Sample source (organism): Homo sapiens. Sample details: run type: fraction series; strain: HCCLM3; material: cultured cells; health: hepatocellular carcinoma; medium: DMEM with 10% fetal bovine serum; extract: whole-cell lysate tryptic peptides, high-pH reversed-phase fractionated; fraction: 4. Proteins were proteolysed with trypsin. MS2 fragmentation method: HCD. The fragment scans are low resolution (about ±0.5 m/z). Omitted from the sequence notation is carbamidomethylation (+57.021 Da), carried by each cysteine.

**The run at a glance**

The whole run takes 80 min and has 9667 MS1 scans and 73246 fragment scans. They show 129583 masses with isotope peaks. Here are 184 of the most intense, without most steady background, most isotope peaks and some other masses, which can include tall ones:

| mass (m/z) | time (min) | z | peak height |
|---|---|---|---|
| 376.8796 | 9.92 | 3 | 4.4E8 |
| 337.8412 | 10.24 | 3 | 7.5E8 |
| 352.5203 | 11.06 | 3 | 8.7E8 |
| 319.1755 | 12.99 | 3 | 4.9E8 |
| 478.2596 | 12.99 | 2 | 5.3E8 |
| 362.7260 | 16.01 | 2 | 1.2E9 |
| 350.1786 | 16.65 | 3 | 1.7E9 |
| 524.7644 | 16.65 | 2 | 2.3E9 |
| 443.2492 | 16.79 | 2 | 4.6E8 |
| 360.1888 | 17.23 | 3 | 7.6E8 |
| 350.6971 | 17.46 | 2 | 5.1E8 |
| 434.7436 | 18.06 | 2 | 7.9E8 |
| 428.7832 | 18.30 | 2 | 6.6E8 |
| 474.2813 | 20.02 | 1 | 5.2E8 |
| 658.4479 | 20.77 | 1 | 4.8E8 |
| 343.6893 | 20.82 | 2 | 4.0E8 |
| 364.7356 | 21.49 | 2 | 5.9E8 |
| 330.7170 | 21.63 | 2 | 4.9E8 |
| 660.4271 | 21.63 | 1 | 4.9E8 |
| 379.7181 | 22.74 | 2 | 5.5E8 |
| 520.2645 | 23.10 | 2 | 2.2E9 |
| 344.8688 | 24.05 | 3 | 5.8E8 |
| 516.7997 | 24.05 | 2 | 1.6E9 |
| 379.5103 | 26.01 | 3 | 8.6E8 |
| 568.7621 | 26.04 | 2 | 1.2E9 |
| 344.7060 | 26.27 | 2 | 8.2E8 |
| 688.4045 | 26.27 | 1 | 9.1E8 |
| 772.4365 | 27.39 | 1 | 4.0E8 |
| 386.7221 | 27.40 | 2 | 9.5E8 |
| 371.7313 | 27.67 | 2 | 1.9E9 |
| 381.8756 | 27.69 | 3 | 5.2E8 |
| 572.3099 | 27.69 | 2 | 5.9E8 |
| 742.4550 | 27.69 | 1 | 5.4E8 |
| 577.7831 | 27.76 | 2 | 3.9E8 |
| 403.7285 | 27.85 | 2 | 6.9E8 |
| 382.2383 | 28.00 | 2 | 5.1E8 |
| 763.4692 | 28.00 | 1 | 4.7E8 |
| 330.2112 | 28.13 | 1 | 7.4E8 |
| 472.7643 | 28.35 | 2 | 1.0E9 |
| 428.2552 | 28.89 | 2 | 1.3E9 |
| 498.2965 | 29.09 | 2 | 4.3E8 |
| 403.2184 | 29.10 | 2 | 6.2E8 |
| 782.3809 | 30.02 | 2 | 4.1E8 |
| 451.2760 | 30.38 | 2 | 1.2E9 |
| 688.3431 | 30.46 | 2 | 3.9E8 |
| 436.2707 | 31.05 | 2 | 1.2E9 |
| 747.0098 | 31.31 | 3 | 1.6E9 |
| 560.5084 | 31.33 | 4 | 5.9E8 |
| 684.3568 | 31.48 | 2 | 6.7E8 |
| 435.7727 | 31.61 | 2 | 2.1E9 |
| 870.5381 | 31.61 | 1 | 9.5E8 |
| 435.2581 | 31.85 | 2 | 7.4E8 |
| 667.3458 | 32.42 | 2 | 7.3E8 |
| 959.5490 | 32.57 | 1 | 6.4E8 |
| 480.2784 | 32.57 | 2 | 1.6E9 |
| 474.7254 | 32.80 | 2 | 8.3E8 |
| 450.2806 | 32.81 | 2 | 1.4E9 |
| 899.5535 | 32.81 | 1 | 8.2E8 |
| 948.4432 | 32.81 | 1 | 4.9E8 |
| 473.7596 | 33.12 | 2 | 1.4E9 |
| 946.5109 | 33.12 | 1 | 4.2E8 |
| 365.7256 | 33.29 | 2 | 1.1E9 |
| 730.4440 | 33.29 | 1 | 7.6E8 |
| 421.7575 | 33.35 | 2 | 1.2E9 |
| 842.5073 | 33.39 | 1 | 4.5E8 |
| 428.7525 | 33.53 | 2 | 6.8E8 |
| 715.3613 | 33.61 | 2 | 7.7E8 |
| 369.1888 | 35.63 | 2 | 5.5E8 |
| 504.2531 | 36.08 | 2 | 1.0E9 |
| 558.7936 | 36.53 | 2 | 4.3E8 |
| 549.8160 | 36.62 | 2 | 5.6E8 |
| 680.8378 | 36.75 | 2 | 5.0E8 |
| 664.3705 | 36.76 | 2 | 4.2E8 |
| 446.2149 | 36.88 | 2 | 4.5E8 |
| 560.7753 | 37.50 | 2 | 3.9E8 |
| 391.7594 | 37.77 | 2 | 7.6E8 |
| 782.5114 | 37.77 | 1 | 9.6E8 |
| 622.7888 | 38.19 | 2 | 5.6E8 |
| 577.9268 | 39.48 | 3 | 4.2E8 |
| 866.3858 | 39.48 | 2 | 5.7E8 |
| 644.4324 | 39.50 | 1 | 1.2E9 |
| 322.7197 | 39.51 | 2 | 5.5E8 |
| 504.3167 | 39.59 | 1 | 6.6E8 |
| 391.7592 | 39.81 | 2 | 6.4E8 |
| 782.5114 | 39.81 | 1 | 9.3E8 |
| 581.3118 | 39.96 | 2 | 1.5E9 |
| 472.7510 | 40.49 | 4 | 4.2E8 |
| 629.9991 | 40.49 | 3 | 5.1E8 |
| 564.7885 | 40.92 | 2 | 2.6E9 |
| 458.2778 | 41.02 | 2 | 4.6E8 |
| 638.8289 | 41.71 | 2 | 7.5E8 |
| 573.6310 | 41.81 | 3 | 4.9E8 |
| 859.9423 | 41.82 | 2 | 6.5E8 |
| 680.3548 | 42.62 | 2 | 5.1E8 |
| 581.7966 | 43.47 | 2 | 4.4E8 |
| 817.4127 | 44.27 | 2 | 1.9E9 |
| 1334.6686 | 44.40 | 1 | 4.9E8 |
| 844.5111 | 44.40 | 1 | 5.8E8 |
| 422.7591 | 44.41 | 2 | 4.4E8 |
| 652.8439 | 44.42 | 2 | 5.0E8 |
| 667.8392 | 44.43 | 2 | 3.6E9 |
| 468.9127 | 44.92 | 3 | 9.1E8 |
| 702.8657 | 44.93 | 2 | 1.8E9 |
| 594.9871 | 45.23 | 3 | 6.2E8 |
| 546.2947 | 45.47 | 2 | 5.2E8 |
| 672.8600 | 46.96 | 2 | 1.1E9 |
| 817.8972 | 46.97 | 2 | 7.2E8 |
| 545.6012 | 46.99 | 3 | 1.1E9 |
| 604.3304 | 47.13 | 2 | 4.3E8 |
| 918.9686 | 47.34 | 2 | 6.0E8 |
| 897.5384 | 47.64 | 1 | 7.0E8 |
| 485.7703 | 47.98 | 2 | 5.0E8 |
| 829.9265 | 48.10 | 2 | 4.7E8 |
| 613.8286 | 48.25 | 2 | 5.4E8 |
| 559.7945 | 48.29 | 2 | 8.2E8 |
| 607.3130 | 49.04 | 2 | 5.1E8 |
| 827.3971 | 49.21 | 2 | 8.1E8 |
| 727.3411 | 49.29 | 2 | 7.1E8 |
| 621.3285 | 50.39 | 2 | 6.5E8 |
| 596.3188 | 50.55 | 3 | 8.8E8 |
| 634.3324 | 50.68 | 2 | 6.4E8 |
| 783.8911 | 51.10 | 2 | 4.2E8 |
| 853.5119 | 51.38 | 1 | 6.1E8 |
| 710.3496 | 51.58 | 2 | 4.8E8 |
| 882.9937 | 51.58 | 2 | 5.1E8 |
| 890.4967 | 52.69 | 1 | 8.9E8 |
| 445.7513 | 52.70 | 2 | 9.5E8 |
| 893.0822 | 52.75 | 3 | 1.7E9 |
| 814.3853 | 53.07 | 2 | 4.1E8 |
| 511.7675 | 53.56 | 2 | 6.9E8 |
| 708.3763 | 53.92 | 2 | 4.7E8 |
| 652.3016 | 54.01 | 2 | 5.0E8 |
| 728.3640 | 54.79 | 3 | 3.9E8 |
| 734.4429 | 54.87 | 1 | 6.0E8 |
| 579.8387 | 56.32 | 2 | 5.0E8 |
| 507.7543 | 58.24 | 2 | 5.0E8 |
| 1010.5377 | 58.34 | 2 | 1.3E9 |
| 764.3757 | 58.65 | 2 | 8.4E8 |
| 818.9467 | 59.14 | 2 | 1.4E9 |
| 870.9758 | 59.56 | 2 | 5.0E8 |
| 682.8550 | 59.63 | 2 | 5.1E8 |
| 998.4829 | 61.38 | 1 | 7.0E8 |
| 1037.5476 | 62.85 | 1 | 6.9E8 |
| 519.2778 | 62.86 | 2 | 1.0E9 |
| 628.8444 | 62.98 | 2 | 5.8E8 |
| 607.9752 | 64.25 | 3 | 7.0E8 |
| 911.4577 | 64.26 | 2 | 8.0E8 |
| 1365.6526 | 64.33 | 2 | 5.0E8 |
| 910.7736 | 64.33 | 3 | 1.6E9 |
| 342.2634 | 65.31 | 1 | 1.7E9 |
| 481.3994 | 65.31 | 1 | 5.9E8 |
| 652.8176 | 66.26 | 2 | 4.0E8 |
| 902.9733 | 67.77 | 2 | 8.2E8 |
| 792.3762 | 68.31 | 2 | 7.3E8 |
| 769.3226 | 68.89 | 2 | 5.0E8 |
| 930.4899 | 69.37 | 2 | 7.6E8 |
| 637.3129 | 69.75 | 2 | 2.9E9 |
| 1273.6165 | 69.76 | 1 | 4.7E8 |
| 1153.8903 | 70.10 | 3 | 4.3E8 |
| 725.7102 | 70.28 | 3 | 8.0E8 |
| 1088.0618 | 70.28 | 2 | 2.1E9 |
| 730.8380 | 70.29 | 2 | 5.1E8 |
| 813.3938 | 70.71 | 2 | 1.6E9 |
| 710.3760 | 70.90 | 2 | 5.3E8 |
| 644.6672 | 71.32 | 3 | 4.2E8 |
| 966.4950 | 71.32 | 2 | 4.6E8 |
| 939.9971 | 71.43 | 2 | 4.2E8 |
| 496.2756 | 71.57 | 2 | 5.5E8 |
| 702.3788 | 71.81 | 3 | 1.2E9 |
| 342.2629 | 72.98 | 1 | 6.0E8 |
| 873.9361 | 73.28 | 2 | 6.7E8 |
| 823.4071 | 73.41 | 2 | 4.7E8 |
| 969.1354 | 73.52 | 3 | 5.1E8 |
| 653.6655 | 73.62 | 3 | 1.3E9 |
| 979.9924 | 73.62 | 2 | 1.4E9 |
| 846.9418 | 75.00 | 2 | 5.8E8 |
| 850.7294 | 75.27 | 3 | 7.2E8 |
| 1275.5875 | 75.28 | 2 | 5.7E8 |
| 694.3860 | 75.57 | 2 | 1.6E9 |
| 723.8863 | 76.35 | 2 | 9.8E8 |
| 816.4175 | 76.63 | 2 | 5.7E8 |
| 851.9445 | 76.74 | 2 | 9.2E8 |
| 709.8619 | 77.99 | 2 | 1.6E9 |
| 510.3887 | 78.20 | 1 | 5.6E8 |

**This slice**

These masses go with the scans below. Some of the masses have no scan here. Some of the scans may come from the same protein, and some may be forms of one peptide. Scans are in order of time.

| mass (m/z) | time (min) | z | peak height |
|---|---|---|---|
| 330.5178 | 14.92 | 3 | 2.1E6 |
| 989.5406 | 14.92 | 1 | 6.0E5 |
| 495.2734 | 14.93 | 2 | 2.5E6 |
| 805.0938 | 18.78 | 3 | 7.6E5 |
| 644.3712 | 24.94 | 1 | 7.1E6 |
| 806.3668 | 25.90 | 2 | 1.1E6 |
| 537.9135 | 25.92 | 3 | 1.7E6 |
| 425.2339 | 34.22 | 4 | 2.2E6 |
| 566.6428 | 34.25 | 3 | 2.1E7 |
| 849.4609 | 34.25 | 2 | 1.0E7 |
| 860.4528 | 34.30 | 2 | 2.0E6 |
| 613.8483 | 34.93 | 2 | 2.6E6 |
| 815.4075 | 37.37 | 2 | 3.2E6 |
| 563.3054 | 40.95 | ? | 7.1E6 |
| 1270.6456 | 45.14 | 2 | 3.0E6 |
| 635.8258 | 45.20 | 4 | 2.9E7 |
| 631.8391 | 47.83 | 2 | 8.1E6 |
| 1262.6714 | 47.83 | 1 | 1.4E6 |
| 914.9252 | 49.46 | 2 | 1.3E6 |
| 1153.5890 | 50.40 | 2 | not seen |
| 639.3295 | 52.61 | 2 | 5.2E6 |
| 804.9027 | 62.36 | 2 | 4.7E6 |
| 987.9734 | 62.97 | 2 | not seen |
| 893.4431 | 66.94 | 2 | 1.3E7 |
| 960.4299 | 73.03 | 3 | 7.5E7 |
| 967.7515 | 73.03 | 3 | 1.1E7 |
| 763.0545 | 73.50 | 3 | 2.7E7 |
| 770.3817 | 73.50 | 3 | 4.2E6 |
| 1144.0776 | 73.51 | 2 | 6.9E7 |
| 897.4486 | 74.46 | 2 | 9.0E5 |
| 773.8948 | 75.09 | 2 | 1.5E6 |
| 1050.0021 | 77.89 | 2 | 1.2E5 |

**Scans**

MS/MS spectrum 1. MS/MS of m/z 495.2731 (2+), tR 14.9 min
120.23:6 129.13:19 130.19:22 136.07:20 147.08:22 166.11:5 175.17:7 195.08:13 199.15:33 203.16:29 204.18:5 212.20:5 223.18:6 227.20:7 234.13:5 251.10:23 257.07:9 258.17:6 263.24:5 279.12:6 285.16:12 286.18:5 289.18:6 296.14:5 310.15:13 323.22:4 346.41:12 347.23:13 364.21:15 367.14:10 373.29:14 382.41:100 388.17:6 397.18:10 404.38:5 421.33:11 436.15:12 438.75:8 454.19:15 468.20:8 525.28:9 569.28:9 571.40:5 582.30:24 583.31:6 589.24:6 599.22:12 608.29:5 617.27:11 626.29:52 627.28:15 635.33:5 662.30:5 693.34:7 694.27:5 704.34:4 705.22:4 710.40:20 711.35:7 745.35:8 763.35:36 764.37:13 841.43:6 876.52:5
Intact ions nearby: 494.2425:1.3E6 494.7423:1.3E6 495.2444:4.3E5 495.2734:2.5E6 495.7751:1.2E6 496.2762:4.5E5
Likeliest peptide: IIHGTASYK, probability 0.99
Protein: Ensconsin (MAP7, Q14244)
Fragment annotation:
129.13: y1-H2O
136.07: immonium Y
147.08: y1
199.15: a2
227.20: b2
285.16: y5²⁺
310.15: y2
364.21: b3
382.41: y7²⁺
397.18: y3
421.33: b4
438.75: y8²⁺
468.20: y4
569.28: y5
608.29: y6-H2O
626.29: y6
627.28: y6 iso1
662.30: b7-H2O
745.35: y7-H2O
763.35: y7
764.37: y7 iso1
876.52: y8

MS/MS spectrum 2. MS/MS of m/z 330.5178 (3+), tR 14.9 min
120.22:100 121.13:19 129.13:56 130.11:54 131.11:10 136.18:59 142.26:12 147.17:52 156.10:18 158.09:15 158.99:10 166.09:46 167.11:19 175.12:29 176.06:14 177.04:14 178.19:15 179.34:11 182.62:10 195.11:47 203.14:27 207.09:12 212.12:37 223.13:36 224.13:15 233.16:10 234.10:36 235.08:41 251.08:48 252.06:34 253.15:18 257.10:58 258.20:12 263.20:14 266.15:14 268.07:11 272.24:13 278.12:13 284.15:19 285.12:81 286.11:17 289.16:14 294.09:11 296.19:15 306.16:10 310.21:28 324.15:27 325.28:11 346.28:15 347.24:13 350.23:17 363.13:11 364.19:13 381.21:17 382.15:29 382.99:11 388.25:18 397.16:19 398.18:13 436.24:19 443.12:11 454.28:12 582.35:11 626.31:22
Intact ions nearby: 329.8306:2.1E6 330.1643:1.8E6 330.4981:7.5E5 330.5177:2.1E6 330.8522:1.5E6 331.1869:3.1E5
Same neutral mass as scan 1, at another charge and at about the same time. Shared peaks include that scan's b3, y1, y2, y3, y5²⁺, y6 and y7²⁺.
Likeliest peptide: IIHGTASYK, probability 0.99
Protein: Ensconsin (MAP7, Q14244)
Fragment annotation:
129.13: y1-H2O
136.18: immonium Y
147.17: y1
235.08: y4²⁺
285.12: y5²⁺
310.21: y2
346.28: b3-H2O
364.19: b3
382.15: y7²⁺
397.16: y3
626.31: y6

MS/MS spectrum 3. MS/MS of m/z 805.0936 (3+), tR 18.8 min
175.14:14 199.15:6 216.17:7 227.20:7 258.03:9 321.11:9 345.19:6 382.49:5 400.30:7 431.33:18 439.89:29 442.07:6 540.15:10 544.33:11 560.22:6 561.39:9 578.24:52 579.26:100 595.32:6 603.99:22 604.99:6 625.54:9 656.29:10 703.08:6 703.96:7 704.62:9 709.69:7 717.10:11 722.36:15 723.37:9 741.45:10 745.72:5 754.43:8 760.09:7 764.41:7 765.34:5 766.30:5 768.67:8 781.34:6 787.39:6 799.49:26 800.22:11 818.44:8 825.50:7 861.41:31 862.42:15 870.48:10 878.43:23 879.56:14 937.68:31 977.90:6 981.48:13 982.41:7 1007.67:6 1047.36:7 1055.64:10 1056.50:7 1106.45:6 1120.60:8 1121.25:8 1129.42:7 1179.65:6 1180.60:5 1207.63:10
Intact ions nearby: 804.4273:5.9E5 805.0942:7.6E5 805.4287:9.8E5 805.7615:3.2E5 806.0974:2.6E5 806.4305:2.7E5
Likeliest peptide: ASQPRPESKPESQIPPQRPQR, probability 0.99
Protein: Ras GTPase-activating protein-binding protein 1 (G3BP1, Q13283)
Fragment annotation:
175.14: y1
400.30: y3
439.89: y7²⁺ or y11-H2O³⁺
540.15: b5 or b10²⁺
603.99: y10²⁺
625.54: y16³⁺
704.62: b19³⁺
717.10: y12²⁺
764.41: y6-NH3
861.41: y7-NH3
862.42: y7-NH3 iso1
878.43: y7
879.56: y7 iso1
937.68: y16²⁺
981.48: b9
982.41: b9 iso1
1007.67: b18²⁺
1207.63: b11

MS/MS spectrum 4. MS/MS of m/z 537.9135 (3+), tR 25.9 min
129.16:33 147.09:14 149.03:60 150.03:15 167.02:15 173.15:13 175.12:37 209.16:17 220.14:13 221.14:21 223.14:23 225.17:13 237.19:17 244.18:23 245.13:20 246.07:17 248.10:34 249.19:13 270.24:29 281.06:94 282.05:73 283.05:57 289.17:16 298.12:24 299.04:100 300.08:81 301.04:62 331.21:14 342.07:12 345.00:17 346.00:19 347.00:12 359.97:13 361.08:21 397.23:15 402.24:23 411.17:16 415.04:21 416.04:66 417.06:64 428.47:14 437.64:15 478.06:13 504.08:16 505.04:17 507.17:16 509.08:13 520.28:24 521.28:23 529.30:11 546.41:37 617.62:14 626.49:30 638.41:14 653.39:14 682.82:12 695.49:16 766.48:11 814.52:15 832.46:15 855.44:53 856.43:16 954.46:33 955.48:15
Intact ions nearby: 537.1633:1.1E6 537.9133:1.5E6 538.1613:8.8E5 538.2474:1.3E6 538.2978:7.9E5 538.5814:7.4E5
Likeliest peptide: SCICHVCGVHLNR, probability 0.99
Protein: Ubiquitin carboxyl-terminal hydrolase 22 (USP22, Q9UPT9)
Fragment annotation:
175.12: y1
220.14: a2
248.10: b2
270.24: y4²⁺
289.17: y2
361.08: b3
402.24: y3
428.47: y7²⁺
478.06: y8²⁺
546.41: y9²⁺
626.49: y10²⁺
638.41: y5
653.39: b11-H2O²⁺
682.82: y11²⁺
695.49: y6
855.44: y7
856.43: y7 iso1
954.46: y8
955.48: y8 iso1

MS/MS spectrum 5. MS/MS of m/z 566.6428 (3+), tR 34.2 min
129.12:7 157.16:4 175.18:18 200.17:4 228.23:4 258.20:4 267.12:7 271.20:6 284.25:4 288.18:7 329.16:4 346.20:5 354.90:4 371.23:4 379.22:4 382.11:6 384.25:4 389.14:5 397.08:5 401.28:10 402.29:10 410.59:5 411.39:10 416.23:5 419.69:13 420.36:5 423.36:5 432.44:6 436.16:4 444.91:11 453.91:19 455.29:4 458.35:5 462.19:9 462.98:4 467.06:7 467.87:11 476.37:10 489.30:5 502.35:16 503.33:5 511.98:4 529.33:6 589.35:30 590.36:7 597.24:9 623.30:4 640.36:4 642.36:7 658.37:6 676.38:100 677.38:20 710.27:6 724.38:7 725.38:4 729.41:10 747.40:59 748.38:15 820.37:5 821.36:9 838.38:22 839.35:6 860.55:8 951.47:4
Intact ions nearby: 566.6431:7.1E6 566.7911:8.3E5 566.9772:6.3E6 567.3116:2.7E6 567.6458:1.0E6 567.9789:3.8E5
Likeliest peptide: LKHEDTNLASSTLLR, probability 0.90; or LKHEDTNLASSTIIR, probability 0.05
Protein: Beta-arrestin-1 (ARRB1, P49407) (or a close relative)
Fragment annotation (best match):
175.18: y1
271.20: y2-NH3
288.18: y2
379.22: b3
384.25: y3-NH3
401.28: y3
419.69: b7²⁺
476.37: b8²⁺
502.35: y4
503.33: y4 iso1
589.35: y5
590.36: y5 iso1
623.30: b5
658.37: y6-H2O
676.38: y6
677.38: y6 iso1
724.38: b6
747.40: y7
748.38: y7 iso1
820.37: b7-H2O
821.36: b7-NH3
838.38: b7
839.35: b7 iso1
860.55: y8
951.47: b8

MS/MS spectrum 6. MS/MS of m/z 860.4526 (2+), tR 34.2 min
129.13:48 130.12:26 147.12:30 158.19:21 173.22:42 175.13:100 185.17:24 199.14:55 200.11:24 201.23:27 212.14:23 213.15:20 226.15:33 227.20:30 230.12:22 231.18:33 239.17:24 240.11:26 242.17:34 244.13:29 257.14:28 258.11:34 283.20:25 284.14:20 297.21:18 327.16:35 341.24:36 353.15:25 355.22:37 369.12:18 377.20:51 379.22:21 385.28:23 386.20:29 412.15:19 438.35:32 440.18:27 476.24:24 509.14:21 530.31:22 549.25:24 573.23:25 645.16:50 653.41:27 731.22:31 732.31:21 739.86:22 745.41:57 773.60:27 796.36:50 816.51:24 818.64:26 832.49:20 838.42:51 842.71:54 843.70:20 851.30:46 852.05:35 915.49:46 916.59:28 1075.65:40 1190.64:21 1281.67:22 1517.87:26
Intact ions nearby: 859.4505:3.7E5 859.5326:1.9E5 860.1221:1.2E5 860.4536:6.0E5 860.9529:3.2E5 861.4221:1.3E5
Likeliest peptide: LKHEDTNLASSTLLR plus a sodium ion in place of a proton (+21.982 Da), site not determined, probability 0.20; or LKHEDTNLASSTIIR and a sodium ion in place of a proton (+21.982 Da), position not fixed by the fragments, probability 0.20
Protein: Beta-arrestin-1 (ARRB1, P49407) (or a close relative), if the peptide is right
Fragment annotation (best match):
158.19: y1-NH3
175.13: y1
242.17: b2
379.22: b3
530.31: b4
645.16: b5
739.86: y13²⁺
773.60: b14²⁺
851.30: precursor-H2O²⁺
1075.65: y10
1190.64: y11

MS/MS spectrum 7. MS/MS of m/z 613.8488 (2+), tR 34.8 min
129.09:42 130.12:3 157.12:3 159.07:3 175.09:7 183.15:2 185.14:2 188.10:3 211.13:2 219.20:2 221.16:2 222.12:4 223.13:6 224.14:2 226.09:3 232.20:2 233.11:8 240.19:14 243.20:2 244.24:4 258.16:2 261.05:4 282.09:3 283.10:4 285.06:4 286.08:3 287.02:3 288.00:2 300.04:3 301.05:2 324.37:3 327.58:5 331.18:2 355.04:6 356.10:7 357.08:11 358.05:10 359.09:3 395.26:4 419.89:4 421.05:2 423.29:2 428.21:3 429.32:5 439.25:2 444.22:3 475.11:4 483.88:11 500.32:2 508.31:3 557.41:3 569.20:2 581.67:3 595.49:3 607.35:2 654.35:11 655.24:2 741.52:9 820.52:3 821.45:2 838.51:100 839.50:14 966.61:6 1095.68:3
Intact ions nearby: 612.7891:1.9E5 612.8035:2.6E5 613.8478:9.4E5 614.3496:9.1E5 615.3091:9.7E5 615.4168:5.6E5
Likeliest peptide: MEKPSPLLVGR, probability 0.99
Protein: Ras GTPase-activating protein-binding protein 1 (G3BP1, Q13283) (or a close relative)
Fragment annotation:
157.12: y1-H2O
175.09: y1
232.20: y2
233.11: a2
261.05: b2
331.18: y3
444.22: y4
483.88: y9²⁺
557.41: y5
654.35: y6
655.24: y6 iso1
741.52: y7
820.52: y8-H2O
838.51: y8
839.50: y8 iso1
966.61: y9
1095.68: y10

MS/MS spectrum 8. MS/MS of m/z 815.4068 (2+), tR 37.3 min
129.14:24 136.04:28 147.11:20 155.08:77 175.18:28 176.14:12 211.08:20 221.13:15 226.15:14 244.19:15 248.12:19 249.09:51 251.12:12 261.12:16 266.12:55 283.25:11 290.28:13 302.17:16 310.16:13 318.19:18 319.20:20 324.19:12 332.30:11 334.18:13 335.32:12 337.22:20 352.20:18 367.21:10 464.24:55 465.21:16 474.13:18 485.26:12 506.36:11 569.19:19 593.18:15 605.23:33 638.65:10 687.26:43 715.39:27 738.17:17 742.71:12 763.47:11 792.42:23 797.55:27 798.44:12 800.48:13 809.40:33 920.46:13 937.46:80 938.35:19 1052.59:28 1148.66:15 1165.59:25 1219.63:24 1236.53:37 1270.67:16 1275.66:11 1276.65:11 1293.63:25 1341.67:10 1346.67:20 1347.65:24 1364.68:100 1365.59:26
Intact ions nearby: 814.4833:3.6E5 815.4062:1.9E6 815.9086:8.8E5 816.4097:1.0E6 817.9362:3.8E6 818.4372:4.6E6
Likeliest peptide: HQAQIDHYLGLANK plus a sodium ion in place of a proton (+21.982 Da), site not determined, probability 0.90
Protein: Reticulon-4 (RTN4, Q9NQC3)
Fragment annotation:
129.14: y1-H2O
136.04: immonium Y
147.11: y1
248.12: b2-H2O
249.09: b2-NH3
261.12: y2
266.12: b2
319.20: b3-H2O
332.30: y3
337.22: b3
465.21: b4
485.26: y5-NH3
687.26: a6
715.39: b6
1052.59: y9
1165.59: y10
1270.67: a11
1275.66: y11-H2O
1276.65: y11-NH3
1293.63: y11
1341.67: a12
1346.67: y12-H2O
1347.65: y12-NH3
1364.68: y12
1365.59: y12 iso1

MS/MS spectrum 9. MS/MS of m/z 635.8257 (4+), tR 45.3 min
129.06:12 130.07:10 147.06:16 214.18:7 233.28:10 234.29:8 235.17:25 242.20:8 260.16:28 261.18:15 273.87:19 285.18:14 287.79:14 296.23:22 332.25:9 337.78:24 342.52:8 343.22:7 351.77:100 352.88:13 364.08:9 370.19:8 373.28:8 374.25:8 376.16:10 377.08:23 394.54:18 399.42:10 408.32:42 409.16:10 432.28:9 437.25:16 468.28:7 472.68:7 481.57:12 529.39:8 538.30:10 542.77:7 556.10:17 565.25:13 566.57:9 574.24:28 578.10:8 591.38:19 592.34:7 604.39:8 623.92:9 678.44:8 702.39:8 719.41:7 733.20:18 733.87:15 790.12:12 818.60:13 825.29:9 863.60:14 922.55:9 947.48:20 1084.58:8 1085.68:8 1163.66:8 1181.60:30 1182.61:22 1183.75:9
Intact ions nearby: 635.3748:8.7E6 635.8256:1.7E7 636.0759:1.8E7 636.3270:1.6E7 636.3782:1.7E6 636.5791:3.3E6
Likeliest peptide: HPDSHQLFIGNLPHEVDKSELK, probability 0.99
Protein: Ras GTPase-activating protein-binding protein 1 (G3BP1, Q13283)
Fragment annotation:
129.06: y1-H2O
147.06: y1
235.17: b2
242.20: y2-H2O
260.16: y2
287.79: b5²⁺
351.77: b6²⁺
408.32: b7²⁺
432.28: y11³⁺
437.25: b4
538.30: b9²⁺
542.77: y9²⁺
574.24: b5
591.38: y10²⁺
604.39: y5
623.92: b11²⁺
719.41: y6
733.87: y13²⁺
790.12: y14²⁺
818.60: y7
863.60: y15²⁺
947.48: y8
1084.58: y9
1163.66: y10-H2O
1181.60: y10
1182.61: y10 iso1

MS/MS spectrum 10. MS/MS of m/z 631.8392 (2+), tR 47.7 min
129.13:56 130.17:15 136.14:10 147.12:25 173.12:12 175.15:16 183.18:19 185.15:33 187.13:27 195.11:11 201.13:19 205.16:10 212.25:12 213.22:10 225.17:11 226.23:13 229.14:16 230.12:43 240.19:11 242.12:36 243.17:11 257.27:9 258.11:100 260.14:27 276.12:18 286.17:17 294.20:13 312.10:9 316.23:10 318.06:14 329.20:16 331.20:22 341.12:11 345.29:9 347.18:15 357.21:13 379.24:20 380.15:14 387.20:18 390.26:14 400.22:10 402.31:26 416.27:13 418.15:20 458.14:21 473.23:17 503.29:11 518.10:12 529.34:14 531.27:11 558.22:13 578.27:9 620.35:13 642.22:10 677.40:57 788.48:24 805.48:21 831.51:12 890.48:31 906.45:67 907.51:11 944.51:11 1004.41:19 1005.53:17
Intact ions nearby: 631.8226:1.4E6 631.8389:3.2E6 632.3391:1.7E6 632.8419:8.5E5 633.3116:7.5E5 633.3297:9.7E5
Likeliest peptide: AGEVTQGFAAALK, probability 0.99
Protein: Thioredoxin reductase 1, cytoplasmic (TXNRD1, Q16881)
Fragment annotation:
129.13: b2 or y1-H2O
147.12: y1
230.12: a3
240.19: b3-H2O
242.12: y2-H2O
258.11: b3
260.14: y2
329.20: a4
331.20: y3
357.21: b4
402.31: y4
458.14: b5
473.23: y5
503.29: y10²⁺
620.35: y6
677.40: y7
805.48: y8
906.45: y9
907.51: y9 iso1
1005.53: y10

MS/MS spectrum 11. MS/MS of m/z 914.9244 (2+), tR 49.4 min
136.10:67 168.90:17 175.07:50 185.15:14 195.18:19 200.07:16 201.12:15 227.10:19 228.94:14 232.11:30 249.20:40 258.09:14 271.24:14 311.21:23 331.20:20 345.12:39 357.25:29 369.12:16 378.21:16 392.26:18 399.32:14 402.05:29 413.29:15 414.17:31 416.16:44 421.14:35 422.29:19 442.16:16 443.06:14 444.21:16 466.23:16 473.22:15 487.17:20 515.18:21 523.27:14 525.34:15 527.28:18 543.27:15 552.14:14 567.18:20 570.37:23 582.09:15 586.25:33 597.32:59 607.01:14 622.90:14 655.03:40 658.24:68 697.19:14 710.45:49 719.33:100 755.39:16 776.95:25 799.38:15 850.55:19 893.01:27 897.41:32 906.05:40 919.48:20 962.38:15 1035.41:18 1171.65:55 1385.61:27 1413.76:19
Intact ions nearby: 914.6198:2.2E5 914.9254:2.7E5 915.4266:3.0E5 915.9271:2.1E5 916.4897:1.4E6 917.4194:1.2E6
Likeliest peptide: YLDEDTIYHLQPSGR, carrying a sodium ion in place of a proton (+21.982 Da) at an undetermined site, probability 0.90
Protein: S-adenosylmethionine synthase isoform type-2 (MAT2A, P31153)
Fragment annotation:
175.07: y1
232.11: y2
249.20: a2
414.17: b3
416.16: y4
515.18: a4
527.28: y5-NH3
543.27: b4
586.25: y10²⁺
658.24: b5
776.95: y13²⁺
799.38: b13²⁺
906.05: precursor-H2O²⁺
1035.41: b8
1171.65: y10
1385.61: a11
1413.76: b11

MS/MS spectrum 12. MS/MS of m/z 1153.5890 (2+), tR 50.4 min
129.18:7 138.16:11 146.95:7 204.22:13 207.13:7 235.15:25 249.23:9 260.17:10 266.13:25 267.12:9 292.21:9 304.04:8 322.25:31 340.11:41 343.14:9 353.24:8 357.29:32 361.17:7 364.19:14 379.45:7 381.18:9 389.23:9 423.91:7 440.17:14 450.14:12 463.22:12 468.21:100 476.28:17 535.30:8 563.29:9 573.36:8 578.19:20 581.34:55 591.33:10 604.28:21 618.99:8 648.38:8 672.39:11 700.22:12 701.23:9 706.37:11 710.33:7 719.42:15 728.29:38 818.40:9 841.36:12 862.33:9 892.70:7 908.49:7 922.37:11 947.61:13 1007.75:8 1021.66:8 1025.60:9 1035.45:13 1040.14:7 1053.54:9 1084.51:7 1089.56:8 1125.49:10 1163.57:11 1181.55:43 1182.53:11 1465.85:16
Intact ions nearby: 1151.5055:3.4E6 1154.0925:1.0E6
Relative to scan 9, the neutral mass is about 234.11 Da lighter. Recurring here: that scan's y2, y5, y6, y7, y8, y9, y10 and y10²⁺. Moved by the same mass: scan 9's b5 to 340.11 (b3 here).
Likeliest peptide: DSHQLFIGNLPHEVDKSELK, probability 0.99
Protein: Ras GTPase-activating protein-binding protein 1 (G3BP1, Q13283)
Fragment annotation:
129.18: y1-H2O
146.95: y1
260.17: y2
322.25: b3-H2O
340.11: b3
389.23: y3
440.17: a4
450.14: b4-H2O
468.21: b4
476.28: y4
563.29: b5-H2O
581.34: b5
591.33: y10²⁺
604.28: y5
700.22: a6
710.33: b6-H2O
719.42: y6
728.29: b6
818.40: y7
841.36: b7
947.61: y8
1084.51: y9
1125.49: b10
1163.57: y10-H2O
1181.55: y10
1182.53: y10 iso1
1465.85: y13

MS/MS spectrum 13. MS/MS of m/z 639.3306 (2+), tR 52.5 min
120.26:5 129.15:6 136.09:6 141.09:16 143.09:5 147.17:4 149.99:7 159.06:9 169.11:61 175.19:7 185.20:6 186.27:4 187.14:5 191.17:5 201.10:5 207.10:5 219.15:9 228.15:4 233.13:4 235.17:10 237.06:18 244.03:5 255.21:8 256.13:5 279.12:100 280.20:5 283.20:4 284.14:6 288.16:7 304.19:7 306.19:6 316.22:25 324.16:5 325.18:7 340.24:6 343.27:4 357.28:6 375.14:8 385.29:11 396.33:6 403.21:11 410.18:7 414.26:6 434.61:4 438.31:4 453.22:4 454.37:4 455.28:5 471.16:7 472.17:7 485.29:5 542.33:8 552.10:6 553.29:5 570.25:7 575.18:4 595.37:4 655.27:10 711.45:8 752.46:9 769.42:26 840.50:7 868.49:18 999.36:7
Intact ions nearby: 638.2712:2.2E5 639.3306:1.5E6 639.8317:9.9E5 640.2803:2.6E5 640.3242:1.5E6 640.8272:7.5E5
Likeliest peptide: KAVDAGLNVMPY, probability 0.99
Protein: Cytoplasmic aconitate hydratase (ACO1, P21399)
Fragment annotation:
136.09: immonium Y
279.12: y2
385.29: b8²⁺
396.33: b4-H2O
410.18: y3
414.26: b4
485.29: b5
542.33: b6
655.27: b7
752.46: b8-NH3
769.42: b8
840.50: a9
868.49: b9

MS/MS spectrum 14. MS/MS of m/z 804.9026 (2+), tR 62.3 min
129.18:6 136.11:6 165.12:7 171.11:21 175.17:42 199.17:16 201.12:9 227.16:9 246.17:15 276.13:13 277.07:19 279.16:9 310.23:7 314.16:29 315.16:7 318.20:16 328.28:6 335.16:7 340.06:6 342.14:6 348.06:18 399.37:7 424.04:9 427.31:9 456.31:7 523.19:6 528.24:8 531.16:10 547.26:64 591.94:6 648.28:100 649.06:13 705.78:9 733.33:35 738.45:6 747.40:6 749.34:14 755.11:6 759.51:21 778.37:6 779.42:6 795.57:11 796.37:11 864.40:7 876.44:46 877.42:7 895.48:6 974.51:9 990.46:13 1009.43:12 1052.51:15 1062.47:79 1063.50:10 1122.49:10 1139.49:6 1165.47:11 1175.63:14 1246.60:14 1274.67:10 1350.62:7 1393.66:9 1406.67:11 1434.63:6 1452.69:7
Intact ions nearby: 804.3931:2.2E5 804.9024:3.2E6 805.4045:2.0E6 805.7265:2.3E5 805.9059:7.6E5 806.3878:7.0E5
Likeliest peptide: VVDLLAQDADIVCR plus a sodium ion in place of a proton (+21.982 Da), site not determined, probability 0.90
Protein: Adenylosuccinate synthetase isozyme 2 (ADSS2, P30520)
Fragment annotation:
171.11: a2
175.17: y1
199.17: b2
314.16: b3
318.20: y2-NH3
335.16: y2
399.37: a4
427.31: b4
547.26: y4
591.94: y10²⁺
648.28: y11²⁺
705.78: y12²⁺
733.33: y6
876.44: b8
877.42: b8 iso1
1052.51: y9-NH3
1062.47: b10
1063.50: b10 iso1
1165.47: y10-NH3
1175.63: b11
1274.67: b12
1393.66: y12-NH3
1406.67: a13
1434.63: b13

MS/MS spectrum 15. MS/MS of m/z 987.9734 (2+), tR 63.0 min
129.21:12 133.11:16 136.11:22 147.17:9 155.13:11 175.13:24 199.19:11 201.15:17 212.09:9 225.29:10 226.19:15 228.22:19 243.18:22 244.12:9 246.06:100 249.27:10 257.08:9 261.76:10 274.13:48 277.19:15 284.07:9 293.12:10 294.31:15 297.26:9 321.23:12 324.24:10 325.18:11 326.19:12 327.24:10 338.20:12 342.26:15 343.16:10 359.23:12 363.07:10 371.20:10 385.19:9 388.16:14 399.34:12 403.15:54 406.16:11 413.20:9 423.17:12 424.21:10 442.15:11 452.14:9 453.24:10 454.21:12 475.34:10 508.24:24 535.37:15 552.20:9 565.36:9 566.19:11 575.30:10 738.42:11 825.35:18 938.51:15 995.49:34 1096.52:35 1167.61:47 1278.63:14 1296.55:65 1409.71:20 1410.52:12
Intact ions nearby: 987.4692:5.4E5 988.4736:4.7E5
Likeliest peptide: CIEYIEATGLSTEGIYR, probability 0.99
Protein: Rho GTPase-activating protein 35 (ARHGAP35, Q9NRY4)
Fragment annotation:
133.11: a1
136.11: immonium Y
175.13: y1
246.06: a2
274.13: b2
338.20: y2
385.19: b3-H2O
403.15: b3
508.24: y4
566.19: b4
738.42: y6
825.35: y7
938.51: y8
995.49: y9
1096.52: y10
1167.61: y11
1278.63: y12-H2O
1296.55: y12
1409.71: y13
1410.52: y13 iso1

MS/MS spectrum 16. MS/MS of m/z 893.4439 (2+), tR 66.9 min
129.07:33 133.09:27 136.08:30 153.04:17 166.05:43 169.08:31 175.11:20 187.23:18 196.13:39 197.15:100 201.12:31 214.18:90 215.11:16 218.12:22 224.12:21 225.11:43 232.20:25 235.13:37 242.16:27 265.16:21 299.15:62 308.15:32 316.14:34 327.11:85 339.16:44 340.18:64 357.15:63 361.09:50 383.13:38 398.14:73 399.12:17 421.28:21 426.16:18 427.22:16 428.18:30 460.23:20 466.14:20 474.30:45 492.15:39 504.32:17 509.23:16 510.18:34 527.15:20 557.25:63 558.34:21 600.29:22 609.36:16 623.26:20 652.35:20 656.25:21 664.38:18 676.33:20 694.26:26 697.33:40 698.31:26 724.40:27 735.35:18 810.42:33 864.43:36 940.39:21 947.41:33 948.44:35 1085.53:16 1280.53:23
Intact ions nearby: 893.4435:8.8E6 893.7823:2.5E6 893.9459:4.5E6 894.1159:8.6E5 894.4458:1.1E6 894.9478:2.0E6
Likeliest peptide: QLDSTIGIHPVCAEVF, probability 0.90
Protein: Thioredoxin reductase 1, cytoplasmic (TXNRD1, Q16881)
Fragment annotation:
166.05: y1
214.18: a2
224.12: b2-H2O
225.11: b2-NH3
242.16: b2
265.16: y2
339.16: b3-H2O
340.18: b3-NH3
357.15: b3
426.16: b4-H2O
527.15: b5-H2O
697.33: b7-H2O
724.40: y6
810.42: b8-H2O
940.39: y8-H2O

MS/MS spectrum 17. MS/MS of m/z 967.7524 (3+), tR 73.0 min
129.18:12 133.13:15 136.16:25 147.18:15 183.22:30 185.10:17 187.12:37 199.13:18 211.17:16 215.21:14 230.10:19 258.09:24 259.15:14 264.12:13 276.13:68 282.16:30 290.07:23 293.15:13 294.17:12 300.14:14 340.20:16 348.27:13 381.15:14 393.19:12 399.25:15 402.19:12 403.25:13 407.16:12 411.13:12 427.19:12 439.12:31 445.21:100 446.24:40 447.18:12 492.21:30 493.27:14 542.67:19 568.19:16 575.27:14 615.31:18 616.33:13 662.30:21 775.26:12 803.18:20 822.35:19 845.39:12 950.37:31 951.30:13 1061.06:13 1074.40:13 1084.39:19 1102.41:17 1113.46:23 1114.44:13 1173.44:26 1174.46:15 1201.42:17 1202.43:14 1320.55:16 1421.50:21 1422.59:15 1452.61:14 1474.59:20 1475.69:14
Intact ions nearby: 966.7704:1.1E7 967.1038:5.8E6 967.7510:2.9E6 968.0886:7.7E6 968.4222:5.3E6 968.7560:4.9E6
Likeliest peptide: CDYENVPTTVFTPLEYGACGLSEEK with a sodium ion in place of a proton (+21.982 Da); the site is not settled, probability 0.90
Protein: Thioredoxin reductase 1, cytoplasmic (TXNRD1, Q16881)
Fragment annotation:
136.16: immonium Y
147.18: y1
258.09: y2-H2O or b2-H2O
276.13: y2
411.13: a3
439.12: b3
492.21: y4
662.30: y6
775.26: a6
803.18: b6
822.35: y7
950.37: y9
951.30: y9 iso1
1074.40: a9
1084.39: b9-H2O
1102.41: b9
1113.46: y10
1114.44: y10 iso1
1173.44: a10
1201.42: b10
1202.43: b10 iso1
1320.55: a11
1452.61: y13

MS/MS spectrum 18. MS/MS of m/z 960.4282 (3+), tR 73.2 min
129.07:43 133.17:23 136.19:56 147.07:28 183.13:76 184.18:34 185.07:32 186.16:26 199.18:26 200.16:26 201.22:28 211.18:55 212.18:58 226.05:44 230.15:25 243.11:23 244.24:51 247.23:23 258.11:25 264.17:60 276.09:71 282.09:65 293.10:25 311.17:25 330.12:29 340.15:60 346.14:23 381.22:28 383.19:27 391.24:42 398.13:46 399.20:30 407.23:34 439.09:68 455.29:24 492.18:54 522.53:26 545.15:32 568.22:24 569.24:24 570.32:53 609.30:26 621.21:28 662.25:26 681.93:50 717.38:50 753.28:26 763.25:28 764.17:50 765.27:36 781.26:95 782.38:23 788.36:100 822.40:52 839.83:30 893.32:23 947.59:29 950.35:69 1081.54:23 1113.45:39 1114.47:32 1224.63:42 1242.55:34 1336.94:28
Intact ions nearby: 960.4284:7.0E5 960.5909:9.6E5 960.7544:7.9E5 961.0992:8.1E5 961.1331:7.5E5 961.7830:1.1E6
Against scan 17, the neutral mass is about 21.97 Da lighter. Recurring here: scan 17's b3, y1, y2, y4, y6, y7, y9 and y10. Moved by the same mass: scan 17's b6 to 781.26.
Likeliest peptide: CDYENVPTTVFTPLEYGACGLSEEK, probability 0.99
Protein: Thioredoxin reductase 1, cytoplasmic (TXNRD1, Q16881)
Fragment annotation:
129.07: y1-H2O
136.19: immonium Y
147.07: y1
258.11: y2-H2O or b2-H2O
276.09: y2
439.09: b3
492.18: y4
568.22: b4
662.25: y6
753.28: a6
763.25: b6-H2O or b13²⁺
764.17: b6-NH3
781.26: b6
782.38: b6 iso1
822.40: y7
893.32: y8
950.35: y9
1113.45: y10
1114.47: y10 iso1
1242.55: y11

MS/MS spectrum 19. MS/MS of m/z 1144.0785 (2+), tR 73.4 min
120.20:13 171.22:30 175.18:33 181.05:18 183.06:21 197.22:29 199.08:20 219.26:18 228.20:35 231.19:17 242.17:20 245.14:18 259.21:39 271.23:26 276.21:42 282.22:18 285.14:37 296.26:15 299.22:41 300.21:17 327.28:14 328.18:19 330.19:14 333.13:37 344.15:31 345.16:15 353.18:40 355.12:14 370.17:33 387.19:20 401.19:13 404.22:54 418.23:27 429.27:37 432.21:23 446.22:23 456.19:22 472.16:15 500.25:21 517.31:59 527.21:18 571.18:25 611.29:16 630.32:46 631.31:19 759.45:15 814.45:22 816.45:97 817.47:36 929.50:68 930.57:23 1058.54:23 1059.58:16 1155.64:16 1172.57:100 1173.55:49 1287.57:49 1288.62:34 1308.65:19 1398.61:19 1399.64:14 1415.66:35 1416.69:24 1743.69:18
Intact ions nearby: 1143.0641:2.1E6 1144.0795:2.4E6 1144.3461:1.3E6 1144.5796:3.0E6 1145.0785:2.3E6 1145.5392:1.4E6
Likeliest peptide: VGIGAFPTEQDNEIGELLQTR, probability 0.99
Protein: Adenylosuccinate synthetase isozyme 2 (ADSS2, P30520)
Fragment annotation:
120.20: immonium F
175.18: y1
242.17: a3
276.21: y2
299.22: a4
327.28: b4
387.19: y3-NH3
404.22: y3
500.25: y4-NH3
517.31: y4
527.21: b6-H2O
630.32: y5
631.31: y5 iso1
759.45: y6
814.45: y14-H2O²⁺
816.45: y7
817.47: y7 iso1
929.50: y8
930.57: y8 iso1
1058.54: y9
1059.58: y9 iso1
1155.64: y10-NH3
1172.57: y10
1173.55: y10 iso1
1287.57: y11
1288.62: y11 iso1
1398.61: y12-NH3
1399.64: y12-NH3 iso1
1415.66: y12
1416.69: y12 iso1

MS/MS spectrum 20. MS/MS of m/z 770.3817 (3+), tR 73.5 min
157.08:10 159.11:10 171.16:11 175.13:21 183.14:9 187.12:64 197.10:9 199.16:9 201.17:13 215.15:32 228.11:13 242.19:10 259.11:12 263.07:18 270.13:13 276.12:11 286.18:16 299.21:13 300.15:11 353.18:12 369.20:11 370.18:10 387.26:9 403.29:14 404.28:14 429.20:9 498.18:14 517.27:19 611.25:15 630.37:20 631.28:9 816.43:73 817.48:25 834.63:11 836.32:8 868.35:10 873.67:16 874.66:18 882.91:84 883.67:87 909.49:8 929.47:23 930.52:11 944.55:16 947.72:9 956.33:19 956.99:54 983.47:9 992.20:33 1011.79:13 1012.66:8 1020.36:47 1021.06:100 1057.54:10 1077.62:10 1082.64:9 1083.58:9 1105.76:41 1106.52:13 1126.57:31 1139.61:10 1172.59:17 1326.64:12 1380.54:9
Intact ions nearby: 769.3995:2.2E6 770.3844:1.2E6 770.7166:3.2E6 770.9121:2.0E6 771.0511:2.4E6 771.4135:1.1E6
Against scan 19, the neutral mass is about 21.98 Da heavier. Recurring here: scan 19's y1, y2, y4, y5, y7, y8 and y10.
Likeliest peptide: VGIGAFPTEQDNEIGELLQTR with a sodium ion in place of a proton (+21.982 Da) (unlocalised), probability 0.90
Protein: Adenylosuccinate synthetase isozyme 2 (ADSS2, P30520)
Fragment annotation:
157.08: b2
175.13: y1
242.19: a3
259.11: y2-NH3 or y4²⁺
270.13: b3
276.12: y2
299.21: a4
517.27: y4
630.37: y5
631.28: y5 iso1
816.43: y7
817.48: y7 iso1
834.63: y14²⁺
882.91: y15²⁺
929.47: y8
930.52: y8 iso1
944.55: b18-H2O²⁺
956.33: y16²⁺
992.20: y17²⁺
1020.36: y18²⁺
1105.76: y20²⁺
1172.59: y10
1380.54: b13

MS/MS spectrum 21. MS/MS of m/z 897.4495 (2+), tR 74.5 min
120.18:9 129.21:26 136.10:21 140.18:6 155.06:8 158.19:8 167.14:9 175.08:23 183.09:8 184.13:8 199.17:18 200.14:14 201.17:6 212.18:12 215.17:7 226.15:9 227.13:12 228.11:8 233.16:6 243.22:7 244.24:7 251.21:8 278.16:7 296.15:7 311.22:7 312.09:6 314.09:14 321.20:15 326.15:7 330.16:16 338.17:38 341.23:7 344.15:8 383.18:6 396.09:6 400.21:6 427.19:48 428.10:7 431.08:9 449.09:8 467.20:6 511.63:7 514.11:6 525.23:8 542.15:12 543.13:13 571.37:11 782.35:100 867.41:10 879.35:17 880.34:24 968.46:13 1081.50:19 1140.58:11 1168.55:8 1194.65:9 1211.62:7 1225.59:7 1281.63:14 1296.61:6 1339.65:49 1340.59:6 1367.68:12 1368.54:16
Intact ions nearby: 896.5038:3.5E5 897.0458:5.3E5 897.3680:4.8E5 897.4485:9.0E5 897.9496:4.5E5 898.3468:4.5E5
Likeliest peptide: GAAPESSLITFEAAPPTL + a sodium ion in place of a proton (+21.982 Da) (site open), probability 0.90
Protein: Transmembrane protein 115 (TMEM115, Q12893)
Fragment annotation:
120.18: immonium F
129.21: b2
183.09: b3-NH3
215.17: y2-H2O
233.16: y2
330.16: y3
427.19: y4
428.10: y4 iso1
867.41: y8
968.46: y9
1081.50: y10
1194.65: y11
1225.59: b12
1281.63: y12
1296.61: b13
1339.65: a14
1367.68: b14
1368.54: y13

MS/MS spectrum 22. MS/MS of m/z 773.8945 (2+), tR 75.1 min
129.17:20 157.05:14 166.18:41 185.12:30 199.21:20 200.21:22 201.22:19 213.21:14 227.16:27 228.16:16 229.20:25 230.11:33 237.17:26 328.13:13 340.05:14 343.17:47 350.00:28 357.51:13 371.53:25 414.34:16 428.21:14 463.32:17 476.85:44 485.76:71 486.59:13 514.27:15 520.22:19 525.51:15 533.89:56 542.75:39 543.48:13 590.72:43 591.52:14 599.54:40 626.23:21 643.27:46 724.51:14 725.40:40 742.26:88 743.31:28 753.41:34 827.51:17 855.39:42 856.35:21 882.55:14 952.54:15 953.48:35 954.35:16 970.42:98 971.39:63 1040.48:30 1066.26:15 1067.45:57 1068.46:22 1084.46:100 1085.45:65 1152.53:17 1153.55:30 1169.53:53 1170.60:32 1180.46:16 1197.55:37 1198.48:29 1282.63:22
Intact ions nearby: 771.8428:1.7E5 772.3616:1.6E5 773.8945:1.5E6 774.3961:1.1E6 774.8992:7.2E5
Likeliest peptide: QNRDEVLDNLLAF, probability 0.99
Protein: V-type proton ATPase subunit G 1 (ATP6V1G1, O75348)
Fragment annotation:
166.18: y1
237.17: y2
428.21: b7²⁺
463.32: y4
485.76: b8²⁺
514.27: b4
542.75: b9²⁺
626.23: b5-NH3
643.27: b5
742.26: b6
743.31: b6 iso1
855.39: b7
856.35: b7 iso1
970.42: b8
971.39: b8 iso1
1067.45: b9-NH3
1068.46: b9-NH3 iso1
1084.46: b9
1085.45: b9 iso1
1180.46: b10-NH3
1197.55: b10
1198.48: b10 iso1
1282.63: a11

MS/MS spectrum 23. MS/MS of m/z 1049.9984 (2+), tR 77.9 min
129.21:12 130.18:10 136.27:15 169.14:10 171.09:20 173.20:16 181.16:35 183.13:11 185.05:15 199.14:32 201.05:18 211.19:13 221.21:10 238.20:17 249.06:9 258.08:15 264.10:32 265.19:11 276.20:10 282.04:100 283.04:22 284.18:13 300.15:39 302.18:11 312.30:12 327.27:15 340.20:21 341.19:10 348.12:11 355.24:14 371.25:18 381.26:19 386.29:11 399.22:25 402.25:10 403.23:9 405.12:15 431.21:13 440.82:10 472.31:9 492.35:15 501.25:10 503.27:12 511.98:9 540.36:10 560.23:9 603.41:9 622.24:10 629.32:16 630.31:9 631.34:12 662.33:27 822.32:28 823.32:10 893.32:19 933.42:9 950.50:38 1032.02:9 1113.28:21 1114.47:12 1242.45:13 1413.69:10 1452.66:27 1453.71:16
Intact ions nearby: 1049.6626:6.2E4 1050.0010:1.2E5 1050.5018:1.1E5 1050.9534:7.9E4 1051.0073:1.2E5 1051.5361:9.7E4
Compared with scan 18, the neutral mass is about 780.28 Da lighter. Shared peaks include that scan's y2, y4, y6, y7, y8, y9 and y11.
Likeliest peptide: PTTVFTPLEYGACGLSEEK, probability 0.99
Protein: Thioredoxin reductase 1, cytoplasmic (TXNRD1, Q16881)
Fragment annotation:
171.09: a2
181.16: b2-H2O
199.14: b2
276.20: y2
282.04: b3-H2O
300.15: b3
371.25: a4
381.26: b4-H2O
399.22: b4
405.12: y3
492.35: y4
629.32: b6-H2O
662.33: y6
822.32: y7
823.32: y7 iso1
893.32: y8
933.42: y9-NH3
950.50: y9
1242.45: y11
1452.66: y13
1453.71: y13 iso1

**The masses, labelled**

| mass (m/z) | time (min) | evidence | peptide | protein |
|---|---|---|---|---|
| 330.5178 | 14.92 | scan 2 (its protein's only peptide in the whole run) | IIHGTASYK | MAP7 (rests on one peptide) |
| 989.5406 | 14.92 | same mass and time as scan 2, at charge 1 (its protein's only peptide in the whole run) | IIHGTASYK | MAP7 (rests on one peptide) |
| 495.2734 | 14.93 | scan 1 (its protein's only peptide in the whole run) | IIHGTASYK | MAP7 (rests on one peptide) |
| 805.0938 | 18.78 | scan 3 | ASQPRPESKPESQIPPQRPQR | G3BP1 |
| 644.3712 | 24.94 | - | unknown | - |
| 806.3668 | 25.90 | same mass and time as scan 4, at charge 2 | SCICHVCGVHLNR | USP22 |
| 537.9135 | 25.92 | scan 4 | SCICHVCGVHLNR | USP22 |
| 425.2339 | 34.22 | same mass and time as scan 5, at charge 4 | LKHEDTNLASSTLLR | ARRB1 (or a close relative) |
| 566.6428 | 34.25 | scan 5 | LKHEDTNLASSTLLR | ARRB1 (or a close relative) |
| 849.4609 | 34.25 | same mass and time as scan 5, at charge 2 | LKHEDTNLASSTLLR | ARRB1 (or a close relative) |
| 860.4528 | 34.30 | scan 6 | LKHEDTNLASSTLLR and a sodium ion in place of a proton (+21.982 Da), position not fixed by the fragments (only a guess) | ARRB1 (or a close relative), if the peptide is right |
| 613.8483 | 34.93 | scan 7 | MEKPSPLLVGR | G3BP1 (or a close relative) |
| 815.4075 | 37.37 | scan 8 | HQAQIDHYLGLANK and a sodium ion in place of a proton (+21.982 Da), position not fixed by the fragments | RTN4 |
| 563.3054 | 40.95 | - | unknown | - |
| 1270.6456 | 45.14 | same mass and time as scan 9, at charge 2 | HPDSHQLFIGNLPHEVDKSELK | G3BP1 |
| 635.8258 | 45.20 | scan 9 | HPDSHQLFIGNLPHEVDKSELK | G3BP1 |
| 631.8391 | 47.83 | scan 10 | AGEVTQGFAAALK | TXNRD1 |
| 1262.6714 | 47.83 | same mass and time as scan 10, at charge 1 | AGEVTQGFAAALK | TXNRD1 |
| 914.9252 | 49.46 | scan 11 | YLDEDTIYHLQPSGR + a sodium ion in place of a proton (+21.982 Da) (site open) | MAT2A |
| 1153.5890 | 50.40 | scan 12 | DSHQLFIGNLPHEVDKSELK | G3BP1 |
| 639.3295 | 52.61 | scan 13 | KAVDAGLNVMPY | ACO1 |
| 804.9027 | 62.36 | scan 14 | VVDLLAQDADIVCR + a sodium ion in place of a proton (+21.982 Da) (site open) | ADSS2 |
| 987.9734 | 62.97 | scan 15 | CIEYIEATGLSTEGIYR | ARHGAP35 |
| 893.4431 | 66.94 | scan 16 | QLDSTIGIHPVCAEVF | TXNRD1 |
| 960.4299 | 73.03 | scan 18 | CDYENVPTTVFTPLEYGACGLSEEK | TXNRD1 |
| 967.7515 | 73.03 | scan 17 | CDYENVPTTVFTPLEYGACGLSEEK with a sodium ion in place of a proton (+21.982 Da) (unlocalised) | TXNRD1 |
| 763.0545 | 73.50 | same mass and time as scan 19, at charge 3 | VGIGAFPTEQDNEIGELLQTR | ADSS2 |
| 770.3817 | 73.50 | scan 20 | VGIGAFPTEQDNEIGELLQTR plus a sodium ion in place of a proton (+21.982 Da), site not determined | ADSS2 |
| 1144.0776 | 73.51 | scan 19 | VGIGAFPTEQDNEIGELLQTR | ADSS2 |
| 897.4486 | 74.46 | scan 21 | GAAPESSLITFEAAPPTL with a sodium ion in place of a proton (+21.982 Da) (unlocalised) | TMEM115 |
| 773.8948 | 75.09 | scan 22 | QNRDEVLDNLLAF | ATP6V1G1 |
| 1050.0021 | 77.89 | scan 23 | PTTVFTPLEYGACGLSEEK | TXNRD1 |

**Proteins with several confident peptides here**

- Scans 3, 7, 9 and 12: 4 peptides of Ras GTPase-activating protein-binding protein 1 (G3BP1, Q13283). These scans cover residues 3-13, 279-299 and 336-357 of its 466 residues. 1 of the peptides could also come from a close relative.
- Scans 10, 16, 17, 18 and 23: 4 peptides of Thioredoxin reductase 1, cytoplasmic (TXNRD1, Q16881). These scans cover residues 515-539, 595-607 and 614-629 of its 649 residues.
- Scans 14, 19 and 20: 2 peptides of Adenylosuccinate synthetase isozyme 2 (ADSS2, P30520). These scans cover residues 46-59 and 304-324 of its 456 residues.